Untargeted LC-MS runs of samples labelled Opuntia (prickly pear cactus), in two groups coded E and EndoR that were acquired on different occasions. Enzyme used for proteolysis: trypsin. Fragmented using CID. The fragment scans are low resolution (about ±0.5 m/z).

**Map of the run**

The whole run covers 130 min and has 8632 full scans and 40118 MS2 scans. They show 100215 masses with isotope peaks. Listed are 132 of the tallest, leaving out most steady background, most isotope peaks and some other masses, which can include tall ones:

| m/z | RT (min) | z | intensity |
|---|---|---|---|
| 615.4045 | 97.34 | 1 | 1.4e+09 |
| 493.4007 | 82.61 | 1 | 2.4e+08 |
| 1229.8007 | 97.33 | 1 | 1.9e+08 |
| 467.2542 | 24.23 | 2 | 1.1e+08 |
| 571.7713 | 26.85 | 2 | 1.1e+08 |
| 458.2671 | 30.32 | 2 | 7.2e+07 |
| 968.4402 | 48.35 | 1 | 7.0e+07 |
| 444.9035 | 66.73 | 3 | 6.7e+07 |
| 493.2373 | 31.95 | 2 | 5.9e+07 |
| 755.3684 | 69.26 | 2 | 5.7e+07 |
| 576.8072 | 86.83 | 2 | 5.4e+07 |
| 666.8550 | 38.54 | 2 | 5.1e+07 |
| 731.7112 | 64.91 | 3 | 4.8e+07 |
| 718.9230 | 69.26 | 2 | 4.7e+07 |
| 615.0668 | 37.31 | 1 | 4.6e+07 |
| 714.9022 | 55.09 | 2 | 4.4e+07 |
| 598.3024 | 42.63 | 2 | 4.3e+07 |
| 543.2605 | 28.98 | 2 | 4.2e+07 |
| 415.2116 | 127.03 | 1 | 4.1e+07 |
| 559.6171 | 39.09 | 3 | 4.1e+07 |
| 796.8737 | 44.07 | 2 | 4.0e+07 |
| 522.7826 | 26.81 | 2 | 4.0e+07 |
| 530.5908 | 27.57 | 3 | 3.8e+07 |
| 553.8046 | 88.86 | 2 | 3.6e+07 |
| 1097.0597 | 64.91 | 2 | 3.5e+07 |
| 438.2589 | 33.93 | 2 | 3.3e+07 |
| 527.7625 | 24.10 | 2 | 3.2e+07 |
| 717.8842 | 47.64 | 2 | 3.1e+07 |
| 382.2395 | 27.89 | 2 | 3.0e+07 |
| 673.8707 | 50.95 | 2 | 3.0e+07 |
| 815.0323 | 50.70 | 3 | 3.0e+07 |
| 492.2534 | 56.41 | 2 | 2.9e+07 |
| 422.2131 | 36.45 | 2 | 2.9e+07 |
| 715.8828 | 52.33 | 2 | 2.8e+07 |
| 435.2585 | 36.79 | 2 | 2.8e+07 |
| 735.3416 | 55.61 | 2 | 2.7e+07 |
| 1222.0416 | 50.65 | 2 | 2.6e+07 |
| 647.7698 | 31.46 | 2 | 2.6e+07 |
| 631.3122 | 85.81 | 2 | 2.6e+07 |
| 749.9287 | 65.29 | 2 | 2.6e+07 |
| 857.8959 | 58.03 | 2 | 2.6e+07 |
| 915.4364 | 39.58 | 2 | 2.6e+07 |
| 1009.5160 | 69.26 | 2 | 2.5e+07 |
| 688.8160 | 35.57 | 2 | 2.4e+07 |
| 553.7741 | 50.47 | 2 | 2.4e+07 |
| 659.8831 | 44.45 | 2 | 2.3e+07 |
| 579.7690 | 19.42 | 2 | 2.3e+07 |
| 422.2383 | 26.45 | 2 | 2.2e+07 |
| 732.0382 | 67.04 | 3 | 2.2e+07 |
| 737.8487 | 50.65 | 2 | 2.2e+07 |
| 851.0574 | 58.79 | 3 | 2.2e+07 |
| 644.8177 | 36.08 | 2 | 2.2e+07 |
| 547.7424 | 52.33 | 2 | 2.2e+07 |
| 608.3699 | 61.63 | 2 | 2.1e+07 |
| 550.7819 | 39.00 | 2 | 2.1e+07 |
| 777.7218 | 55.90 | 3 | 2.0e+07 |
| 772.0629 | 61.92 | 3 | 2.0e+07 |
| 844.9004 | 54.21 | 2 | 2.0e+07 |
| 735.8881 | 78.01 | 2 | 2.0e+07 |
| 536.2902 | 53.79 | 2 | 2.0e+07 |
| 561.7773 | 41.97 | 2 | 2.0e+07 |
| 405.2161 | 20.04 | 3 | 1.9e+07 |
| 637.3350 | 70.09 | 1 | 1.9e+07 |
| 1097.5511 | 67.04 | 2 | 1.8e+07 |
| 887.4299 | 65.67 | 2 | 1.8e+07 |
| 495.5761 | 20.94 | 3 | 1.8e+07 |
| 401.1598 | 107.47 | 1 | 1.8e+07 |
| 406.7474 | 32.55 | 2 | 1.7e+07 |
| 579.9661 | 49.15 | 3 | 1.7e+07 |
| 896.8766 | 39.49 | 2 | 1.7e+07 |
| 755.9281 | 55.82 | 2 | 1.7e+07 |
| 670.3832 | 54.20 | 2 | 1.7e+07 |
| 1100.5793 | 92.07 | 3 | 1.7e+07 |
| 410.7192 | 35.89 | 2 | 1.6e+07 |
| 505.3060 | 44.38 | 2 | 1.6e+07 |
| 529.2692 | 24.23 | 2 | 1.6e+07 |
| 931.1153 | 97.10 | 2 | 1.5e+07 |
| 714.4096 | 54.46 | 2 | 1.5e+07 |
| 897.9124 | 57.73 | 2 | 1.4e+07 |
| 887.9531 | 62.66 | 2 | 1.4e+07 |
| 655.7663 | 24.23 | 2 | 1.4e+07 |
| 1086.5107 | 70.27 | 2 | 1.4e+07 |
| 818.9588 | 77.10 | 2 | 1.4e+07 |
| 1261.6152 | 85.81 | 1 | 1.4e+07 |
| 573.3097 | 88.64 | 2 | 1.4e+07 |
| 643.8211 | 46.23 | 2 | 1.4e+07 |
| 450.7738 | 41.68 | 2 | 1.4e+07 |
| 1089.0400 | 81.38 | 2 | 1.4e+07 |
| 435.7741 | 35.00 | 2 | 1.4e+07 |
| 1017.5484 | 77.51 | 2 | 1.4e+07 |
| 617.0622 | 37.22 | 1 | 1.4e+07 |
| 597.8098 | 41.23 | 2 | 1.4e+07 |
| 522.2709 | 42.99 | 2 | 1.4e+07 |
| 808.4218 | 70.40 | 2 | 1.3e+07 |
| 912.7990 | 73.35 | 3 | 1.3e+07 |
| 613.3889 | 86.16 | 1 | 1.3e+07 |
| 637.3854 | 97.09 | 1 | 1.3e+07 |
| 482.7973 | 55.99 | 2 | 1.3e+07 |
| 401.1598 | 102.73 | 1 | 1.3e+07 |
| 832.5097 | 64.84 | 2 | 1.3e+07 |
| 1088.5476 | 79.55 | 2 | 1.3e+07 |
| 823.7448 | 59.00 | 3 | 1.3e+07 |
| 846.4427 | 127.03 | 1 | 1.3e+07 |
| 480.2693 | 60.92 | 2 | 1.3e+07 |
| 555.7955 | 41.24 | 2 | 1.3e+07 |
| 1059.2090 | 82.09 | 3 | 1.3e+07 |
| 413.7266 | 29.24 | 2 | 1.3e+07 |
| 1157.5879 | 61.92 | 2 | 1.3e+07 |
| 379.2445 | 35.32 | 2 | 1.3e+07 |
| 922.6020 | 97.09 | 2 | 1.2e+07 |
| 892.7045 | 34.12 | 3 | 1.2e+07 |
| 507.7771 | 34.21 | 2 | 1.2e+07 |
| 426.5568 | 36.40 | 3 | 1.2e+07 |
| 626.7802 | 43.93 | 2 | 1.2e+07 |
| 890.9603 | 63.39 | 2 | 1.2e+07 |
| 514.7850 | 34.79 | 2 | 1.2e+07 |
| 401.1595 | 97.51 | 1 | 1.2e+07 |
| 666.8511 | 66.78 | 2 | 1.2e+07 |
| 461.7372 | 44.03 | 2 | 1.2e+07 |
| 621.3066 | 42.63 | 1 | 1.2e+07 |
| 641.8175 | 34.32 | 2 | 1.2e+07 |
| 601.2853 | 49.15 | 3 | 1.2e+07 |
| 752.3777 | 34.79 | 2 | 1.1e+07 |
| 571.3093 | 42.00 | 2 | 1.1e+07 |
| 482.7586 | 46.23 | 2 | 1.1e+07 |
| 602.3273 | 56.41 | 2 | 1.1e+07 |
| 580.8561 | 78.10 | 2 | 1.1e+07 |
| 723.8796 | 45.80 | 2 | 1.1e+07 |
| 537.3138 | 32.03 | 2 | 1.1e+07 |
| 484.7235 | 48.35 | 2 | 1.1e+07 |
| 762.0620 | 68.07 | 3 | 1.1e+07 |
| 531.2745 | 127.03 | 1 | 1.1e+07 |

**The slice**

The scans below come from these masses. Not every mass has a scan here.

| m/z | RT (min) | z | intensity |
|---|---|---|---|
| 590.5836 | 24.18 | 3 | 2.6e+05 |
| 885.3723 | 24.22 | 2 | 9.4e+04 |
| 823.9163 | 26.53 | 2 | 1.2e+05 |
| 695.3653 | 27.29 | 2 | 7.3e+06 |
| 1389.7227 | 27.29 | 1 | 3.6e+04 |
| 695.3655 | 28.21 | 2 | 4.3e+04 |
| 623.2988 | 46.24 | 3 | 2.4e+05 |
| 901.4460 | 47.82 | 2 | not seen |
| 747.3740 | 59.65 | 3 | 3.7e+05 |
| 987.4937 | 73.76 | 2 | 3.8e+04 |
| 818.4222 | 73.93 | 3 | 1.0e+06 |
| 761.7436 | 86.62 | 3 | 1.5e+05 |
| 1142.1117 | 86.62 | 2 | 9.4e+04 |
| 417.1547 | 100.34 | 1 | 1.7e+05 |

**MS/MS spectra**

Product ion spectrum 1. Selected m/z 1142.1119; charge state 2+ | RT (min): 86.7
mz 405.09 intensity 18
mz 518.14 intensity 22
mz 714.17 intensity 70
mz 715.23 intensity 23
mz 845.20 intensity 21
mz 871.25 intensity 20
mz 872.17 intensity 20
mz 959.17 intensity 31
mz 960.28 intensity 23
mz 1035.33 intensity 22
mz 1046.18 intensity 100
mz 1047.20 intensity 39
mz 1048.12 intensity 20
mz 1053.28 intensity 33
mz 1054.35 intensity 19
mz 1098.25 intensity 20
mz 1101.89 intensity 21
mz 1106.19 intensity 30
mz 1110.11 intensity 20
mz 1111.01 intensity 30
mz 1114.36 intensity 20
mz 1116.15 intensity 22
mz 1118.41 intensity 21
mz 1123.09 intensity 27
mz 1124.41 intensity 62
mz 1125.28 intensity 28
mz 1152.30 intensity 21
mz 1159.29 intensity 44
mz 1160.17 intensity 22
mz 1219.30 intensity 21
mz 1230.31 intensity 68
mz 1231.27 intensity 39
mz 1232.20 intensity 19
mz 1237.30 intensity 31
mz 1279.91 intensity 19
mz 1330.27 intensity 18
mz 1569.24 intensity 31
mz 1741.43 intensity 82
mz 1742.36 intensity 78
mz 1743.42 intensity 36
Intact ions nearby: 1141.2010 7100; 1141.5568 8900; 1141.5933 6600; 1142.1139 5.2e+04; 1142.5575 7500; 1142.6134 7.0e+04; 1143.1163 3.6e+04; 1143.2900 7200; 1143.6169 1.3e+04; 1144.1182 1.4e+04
Interpretation: ITLDVPSDLVALSNMPVIEEK
ID confidence: very strong
Next best: n/a
Fragment assignments:
y3 405.09
y4 518.14
y6 714.17
y6 iso1 715.23
y7 845.20
y16++ 871.25
y8 959.17
y8 iso1 960.28
b10-H2O 1035.33
y9 1046.18
y9 iso1 1047.20
b10 1053.28
b10 iso1 1054.35
b11 1124.41
b11 iso1 1125.28
y10 1159.29
y10 iso1 1160.17
b12-H2O 1219.30
y11 1230.31
y11 iso1 1231.27
b12 1237.30
y16 1741.43
y16 iso1 1742.36

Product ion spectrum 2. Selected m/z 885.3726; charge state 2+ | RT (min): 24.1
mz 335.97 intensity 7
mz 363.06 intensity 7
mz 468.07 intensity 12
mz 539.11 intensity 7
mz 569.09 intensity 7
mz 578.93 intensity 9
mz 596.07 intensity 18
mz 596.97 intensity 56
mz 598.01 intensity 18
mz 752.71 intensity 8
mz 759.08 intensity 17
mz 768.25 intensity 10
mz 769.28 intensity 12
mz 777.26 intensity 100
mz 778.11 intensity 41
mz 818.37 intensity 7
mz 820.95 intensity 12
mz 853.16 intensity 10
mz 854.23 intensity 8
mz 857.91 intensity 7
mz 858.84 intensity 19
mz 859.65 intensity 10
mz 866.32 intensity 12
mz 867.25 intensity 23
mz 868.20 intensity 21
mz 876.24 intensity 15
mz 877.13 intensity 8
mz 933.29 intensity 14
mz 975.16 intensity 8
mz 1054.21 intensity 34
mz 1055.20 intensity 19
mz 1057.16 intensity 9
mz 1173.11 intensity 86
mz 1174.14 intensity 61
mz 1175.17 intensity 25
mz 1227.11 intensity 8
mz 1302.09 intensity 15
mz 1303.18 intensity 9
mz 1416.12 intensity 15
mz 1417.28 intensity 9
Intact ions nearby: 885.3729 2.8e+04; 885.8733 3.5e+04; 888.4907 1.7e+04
Interpretation: SEHNEPTSEYGSGYGR
ID confidence: very strong
Next best: n/a
Fragment assignments:
b3-H2O 335.97
b4 468.07
y5 539.11
a5 569.09
b5-H2O or y6-NH3 578.93
y6 596.07
b5 596.97
b5 iso1 598.01
y7 759.08
y14-H2O++ 768.25
y14++ 777.26
prec-H2O++ 876.24
y9 975.16
y11 1173.11
y12 1302.09
y12 iso1 1303.18
y13 1416.12
y13 iso1 1417.28

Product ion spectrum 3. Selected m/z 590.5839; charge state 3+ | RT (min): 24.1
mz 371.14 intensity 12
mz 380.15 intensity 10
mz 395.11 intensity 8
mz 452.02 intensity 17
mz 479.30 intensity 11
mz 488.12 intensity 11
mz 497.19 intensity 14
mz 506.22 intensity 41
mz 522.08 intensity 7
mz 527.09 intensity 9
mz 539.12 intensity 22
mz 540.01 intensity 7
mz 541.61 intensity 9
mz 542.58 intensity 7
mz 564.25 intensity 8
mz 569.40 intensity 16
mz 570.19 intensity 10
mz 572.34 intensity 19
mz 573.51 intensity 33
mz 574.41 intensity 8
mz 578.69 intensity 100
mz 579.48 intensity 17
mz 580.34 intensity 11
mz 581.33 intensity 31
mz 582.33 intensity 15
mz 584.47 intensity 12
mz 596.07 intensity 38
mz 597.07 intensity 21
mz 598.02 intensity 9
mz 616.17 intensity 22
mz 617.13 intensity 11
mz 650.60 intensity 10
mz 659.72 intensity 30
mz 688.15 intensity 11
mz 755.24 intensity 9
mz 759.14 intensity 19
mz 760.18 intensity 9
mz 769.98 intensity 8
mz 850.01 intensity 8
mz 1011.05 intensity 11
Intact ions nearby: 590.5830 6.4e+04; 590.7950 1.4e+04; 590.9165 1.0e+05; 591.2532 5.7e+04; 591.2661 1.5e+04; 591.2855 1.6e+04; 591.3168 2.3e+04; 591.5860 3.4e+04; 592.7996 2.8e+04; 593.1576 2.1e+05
Same neutral mass as scan 2, at another charge and at about the same time. The peaks in common include scan 2's y5, y6 and y7.
Interpretation: SEHNEPTSEYGSGYGR
ID confidence: very strong
Next best: n/a
Fragment assignments:
y7++ 380.15
y3 395.11
y4 452.02
y9++ 488.12
b9-H2O++ 497.19
b9++ 506.22
y5-NH3 522.08
y5 539.12
y5 iso1 540.01
prec-H2O+++ 584.47
y6 596.07
b11++ 616.17
b12-H2O++ 650.60
b12++ 659.72
b13++ 688.15
y7 759.14
y7 iso1 760.18
b14++ 769.98

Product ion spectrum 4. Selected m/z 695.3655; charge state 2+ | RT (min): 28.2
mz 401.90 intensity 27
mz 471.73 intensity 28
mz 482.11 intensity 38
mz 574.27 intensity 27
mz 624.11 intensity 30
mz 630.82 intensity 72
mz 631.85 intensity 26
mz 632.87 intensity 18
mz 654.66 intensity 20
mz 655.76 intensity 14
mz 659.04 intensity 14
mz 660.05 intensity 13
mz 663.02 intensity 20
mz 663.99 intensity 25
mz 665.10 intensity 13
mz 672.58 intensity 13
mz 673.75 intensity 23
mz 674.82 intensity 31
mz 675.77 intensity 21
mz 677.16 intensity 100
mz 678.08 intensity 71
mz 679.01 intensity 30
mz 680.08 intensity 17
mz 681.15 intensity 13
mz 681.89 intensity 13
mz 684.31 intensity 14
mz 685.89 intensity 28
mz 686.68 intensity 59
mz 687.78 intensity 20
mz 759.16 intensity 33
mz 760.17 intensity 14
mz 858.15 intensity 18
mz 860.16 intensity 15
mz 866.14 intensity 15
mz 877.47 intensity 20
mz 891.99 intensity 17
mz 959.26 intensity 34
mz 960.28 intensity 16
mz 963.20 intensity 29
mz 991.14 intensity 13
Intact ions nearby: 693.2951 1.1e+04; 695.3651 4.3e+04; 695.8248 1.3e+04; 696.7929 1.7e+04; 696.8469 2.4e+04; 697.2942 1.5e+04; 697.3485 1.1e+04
Interpretation: LESTTVQQQVEK
ID confidence: strong
Next best: n/a
Fragment assignments:
y10++ 574.27
y6 759.16
y6 iso1 760.17
y7 858.15
y8 959.26
y8 iso1 960.28

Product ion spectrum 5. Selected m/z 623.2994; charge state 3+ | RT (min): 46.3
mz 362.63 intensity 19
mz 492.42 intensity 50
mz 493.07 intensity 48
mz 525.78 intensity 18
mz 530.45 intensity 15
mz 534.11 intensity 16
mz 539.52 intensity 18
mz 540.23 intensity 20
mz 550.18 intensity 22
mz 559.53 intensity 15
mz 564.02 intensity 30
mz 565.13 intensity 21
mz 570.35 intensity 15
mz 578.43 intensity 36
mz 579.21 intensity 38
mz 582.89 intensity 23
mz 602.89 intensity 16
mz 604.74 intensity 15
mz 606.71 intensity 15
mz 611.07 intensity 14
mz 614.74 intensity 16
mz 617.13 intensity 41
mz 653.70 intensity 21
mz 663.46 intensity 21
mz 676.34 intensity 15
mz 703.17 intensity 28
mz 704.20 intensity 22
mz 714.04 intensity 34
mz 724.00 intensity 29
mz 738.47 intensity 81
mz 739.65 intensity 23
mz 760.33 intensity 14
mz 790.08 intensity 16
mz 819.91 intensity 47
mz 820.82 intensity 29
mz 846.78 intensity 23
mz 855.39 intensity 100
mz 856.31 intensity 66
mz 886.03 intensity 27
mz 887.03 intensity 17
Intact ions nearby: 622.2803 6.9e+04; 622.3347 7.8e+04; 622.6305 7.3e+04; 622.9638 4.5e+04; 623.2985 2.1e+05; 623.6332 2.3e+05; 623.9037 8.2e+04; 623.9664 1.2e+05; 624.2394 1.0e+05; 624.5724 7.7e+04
Interpretation: SAAYASLHNYSDALADAK
ID confidence: strong
Next best: n/a
Fragment assignments:
b10++ 540.23
y6-H2O 570.35
y11++ 602.89
b13++ 676.34
y13++ or y7 703.17
b14-H2O++ 724.00
y14++ 738.47
y15++ 819.91
y16++ 855.39

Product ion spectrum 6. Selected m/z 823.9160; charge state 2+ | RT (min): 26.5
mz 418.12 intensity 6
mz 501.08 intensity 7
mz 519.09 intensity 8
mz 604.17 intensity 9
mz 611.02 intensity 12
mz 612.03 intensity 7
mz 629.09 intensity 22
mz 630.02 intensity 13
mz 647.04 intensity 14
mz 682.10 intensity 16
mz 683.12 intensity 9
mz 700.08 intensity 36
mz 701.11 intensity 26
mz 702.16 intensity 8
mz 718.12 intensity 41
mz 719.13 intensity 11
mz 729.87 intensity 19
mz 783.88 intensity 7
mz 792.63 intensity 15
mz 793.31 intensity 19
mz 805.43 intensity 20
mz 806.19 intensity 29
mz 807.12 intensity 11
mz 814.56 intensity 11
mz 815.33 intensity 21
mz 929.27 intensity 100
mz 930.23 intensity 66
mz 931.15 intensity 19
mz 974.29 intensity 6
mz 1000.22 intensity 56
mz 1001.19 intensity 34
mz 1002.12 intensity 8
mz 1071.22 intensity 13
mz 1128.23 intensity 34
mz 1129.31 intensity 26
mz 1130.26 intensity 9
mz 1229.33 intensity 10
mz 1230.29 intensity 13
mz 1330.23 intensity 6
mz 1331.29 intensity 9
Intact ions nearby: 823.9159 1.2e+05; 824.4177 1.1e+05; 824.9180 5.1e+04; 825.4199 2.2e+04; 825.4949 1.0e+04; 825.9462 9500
Interpretation: TSQTTGAAPVEGETVAK
ID confidence: very strong
Next best: n/a
Fragment assignments:
b5-H2O 501.08
b5 519.09
y6 604.17
b7-H2O 629.09
b7 647.04
b8-H2O 700.08
b8 718.12
b8 iso1 719.13
y15++ 729.87
prec-H2O++ 814.56
y9 929.27
y9 iso1 930.23
y10 1000.22
y10 iso1 1001.19
y11 1071.22
y12 1128.23
y12 iso1 1129.31
y13 or b13 1229.33

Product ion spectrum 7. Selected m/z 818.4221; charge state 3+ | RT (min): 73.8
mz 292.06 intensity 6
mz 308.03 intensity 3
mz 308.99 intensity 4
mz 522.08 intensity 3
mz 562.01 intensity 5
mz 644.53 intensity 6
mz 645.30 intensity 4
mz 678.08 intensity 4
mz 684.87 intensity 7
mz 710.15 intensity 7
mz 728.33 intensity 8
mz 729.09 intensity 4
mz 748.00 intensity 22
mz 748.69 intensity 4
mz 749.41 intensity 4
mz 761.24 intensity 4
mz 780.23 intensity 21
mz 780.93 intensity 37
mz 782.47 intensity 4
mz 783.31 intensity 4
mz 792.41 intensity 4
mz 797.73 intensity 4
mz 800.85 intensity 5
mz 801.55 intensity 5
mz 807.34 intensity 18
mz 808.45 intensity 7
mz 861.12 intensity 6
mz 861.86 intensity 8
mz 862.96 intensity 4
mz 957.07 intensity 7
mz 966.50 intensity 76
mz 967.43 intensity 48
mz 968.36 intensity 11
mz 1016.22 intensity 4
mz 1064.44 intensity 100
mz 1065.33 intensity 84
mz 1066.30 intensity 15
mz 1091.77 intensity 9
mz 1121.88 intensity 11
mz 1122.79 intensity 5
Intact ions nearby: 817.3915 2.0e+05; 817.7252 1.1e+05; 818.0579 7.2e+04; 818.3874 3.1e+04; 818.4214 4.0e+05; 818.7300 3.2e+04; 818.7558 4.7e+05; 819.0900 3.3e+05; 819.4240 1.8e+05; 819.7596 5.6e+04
Interpretation: NPNPVPIPLVDMNYLVDSDGRK
ID confidence: strong
Next best: n/a
Fragment assignments:
b5 522.08
b12++ 644.53
y15++ 861.86
y17++ 966.50
y18++ 1016.22
y19++ 1064.44
y20++ 1121.88

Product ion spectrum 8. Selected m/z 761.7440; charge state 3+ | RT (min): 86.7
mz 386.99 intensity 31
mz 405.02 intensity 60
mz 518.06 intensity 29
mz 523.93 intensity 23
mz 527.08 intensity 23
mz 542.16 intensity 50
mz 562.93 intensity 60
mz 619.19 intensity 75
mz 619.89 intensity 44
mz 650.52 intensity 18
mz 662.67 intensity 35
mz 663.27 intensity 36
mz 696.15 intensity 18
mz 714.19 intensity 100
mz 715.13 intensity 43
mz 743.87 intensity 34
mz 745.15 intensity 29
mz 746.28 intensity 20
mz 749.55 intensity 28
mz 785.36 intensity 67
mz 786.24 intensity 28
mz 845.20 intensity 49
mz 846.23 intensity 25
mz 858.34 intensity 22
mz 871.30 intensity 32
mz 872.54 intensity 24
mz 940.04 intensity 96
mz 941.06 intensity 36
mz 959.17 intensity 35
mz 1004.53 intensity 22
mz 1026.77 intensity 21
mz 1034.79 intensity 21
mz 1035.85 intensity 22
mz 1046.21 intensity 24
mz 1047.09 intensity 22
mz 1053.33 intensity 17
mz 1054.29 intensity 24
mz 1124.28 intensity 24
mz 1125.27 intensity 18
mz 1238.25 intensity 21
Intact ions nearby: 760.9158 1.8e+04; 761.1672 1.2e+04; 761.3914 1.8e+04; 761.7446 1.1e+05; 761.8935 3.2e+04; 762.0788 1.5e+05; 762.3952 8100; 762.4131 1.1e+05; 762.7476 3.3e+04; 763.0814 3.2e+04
Same neutral mass as scan 1, in a different charge state and at about the same time. Shared peaks include scan 1's b11, y3, y4, y6, y7, y8, y9 and y16++.
Interpretation: ITLDVPSDLVALSNMPVIEEK
ID confidence: very strong
Next best: n/a
Fragment assignments:
y3-H2O 386.99
y3 405.02
y4 518.06
b10++ 527.08
b5 542.16
b11++ 562.93
b12++ 619.19
b13++ 663.27
y6-H2O 696.15
y6 714.19
y6 iso1 715.13
b15++ 785.36
y7 845.20
y7 iso1 846.23
y16++ 871.30
b18++ 940.04
y8 959.17
b19++ 1004.53
y19++ 1034.79
y9 1046.21
b10 1053.33
b11 1124.28
b11 iso1 1125.27

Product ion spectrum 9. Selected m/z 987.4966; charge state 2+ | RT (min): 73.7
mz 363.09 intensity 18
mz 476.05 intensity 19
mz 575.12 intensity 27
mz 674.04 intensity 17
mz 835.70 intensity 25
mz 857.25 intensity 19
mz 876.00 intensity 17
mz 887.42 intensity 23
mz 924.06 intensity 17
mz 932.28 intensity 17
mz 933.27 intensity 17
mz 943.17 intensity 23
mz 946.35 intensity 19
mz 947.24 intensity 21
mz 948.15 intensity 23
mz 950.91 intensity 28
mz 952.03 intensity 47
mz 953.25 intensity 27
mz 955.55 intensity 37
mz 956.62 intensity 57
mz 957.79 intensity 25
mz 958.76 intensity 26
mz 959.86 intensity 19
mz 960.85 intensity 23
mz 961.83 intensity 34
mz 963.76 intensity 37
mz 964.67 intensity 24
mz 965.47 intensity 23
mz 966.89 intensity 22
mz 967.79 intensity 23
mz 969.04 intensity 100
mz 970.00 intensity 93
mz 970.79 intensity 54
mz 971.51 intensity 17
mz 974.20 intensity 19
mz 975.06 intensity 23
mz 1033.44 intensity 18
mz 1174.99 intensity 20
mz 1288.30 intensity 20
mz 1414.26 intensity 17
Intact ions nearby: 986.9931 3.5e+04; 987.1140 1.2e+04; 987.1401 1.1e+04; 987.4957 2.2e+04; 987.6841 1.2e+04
Interpretation: SLFSSYGELDEAVVITDK picked at isotope +1
ID confidence: weak
Next best: C[Carbamidomethyl]DGVGQLAARWWRATAR [very weak]
Fragment assignments under the best match:
y3 363.09
y4 476.05
y5 575.12
y9-H2O 971.51

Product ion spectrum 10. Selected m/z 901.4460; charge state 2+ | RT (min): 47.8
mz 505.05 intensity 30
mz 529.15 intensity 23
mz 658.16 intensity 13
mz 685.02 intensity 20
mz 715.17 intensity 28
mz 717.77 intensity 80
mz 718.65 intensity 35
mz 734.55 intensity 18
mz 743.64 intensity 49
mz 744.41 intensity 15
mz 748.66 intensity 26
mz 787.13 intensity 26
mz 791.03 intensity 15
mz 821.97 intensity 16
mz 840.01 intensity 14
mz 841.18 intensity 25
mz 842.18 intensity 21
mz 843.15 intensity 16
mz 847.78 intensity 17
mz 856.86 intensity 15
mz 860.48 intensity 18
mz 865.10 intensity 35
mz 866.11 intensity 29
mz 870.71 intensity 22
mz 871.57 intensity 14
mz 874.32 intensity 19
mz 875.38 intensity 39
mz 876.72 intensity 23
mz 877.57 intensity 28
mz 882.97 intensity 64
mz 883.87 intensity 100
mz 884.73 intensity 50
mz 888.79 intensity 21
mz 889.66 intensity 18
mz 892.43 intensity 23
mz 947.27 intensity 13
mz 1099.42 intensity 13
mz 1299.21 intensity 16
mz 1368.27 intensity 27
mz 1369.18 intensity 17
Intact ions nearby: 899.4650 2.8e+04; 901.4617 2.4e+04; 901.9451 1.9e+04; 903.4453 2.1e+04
Interpretation: IEDVTDTLQEEGPVTR
ID confidence: weak
Next best: n/a
Fragment assignments:
y5 529.15
y6 658.16
prec-H2O++ 892.43

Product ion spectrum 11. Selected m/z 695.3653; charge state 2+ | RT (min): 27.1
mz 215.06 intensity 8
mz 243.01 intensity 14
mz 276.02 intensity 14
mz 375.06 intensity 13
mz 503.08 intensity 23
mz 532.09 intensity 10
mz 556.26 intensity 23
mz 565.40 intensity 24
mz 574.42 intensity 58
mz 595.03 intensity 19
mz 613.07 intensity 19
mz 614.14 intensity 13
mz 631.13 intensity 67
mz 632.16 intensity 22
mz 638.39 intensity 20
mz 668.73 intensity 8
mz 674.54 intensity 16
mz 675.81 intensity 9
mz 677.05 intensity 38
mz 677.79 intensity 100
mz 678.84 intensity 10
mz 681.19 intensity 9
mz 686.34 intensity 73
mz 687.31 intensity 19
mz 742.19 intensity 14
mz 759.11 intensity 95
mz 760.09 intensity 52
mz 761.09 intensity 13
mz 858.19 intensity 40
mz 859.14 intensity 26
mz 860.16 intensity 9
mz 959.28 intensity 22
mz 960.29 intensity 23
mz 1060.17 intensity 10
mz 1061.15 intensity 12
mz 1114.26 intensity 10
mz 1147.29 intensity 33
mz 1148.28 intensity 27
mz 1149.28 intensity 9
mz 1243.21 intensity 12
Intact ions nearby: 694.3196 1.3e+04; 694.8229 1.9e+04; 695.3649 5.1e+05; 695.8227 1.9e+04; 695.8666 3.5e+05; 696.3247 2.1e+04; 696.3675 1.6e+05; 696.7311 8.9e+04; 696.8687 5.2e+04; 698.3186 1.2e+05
Same precursor as scan 4. Recurring here: scan 4's y6, y7, y8 and y10++.
Interpretation: LESTTVQQQVEK
ID confidence: very strong
Next best: n/a
Fragment assignments:
a2 215.06
b2 243.01
y2 276.02
y3 375.06
y4 503.08
b5 532.09
y10++ 574.42
b6-H2O or y5-H2O 613.07
y5 or b6 631.13
prec-H2O++ 686.34
b7-NH3 or y6-NH3 742.19
y6 759.11
y6 iso1 760.09
y7 858.19
y7 iso1 859.14
y8 959.28
y9 1060.17
b10 1114.26
y10 1147.29
y10 iso1 1148.28
b11 1243.21

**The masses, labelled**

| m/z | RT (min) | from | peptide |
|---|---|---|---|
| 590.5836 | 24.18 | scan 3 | SEHNEPTSEYGSGYGR |
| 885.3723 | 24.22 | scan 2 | SEHNEPTSEYGSGYGR |
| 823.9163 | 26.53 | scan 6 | TSQTTGAAPVEGETVAK |
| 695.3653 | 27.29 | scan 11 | LESTTVQQQVEK |
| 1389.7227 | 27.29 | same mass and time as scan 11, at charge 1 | LESTTVQQQVEK |
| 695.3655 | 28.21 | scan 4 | LESTTVQQQVEK |
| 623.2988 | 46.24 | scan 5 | SAAYASLHNYSDALADAK |
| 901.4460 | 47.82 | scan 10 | IEDVTDTLQEEGPVTR (uncertain) |
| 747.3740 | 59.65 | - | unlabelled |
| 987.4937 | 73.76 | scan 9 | SLFSSYGELDEAVVITDK picked at isotope +1 (uncertain) |
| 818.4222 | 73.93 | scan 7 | NPNPVPIPLVDMNYLVDSDGRK |
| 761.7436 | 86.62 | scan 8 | ITLDVPSDLVALSNMPVIEEK |
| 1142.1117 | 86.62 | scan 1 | ITLDVPSDLVALSNMPVIEEK |
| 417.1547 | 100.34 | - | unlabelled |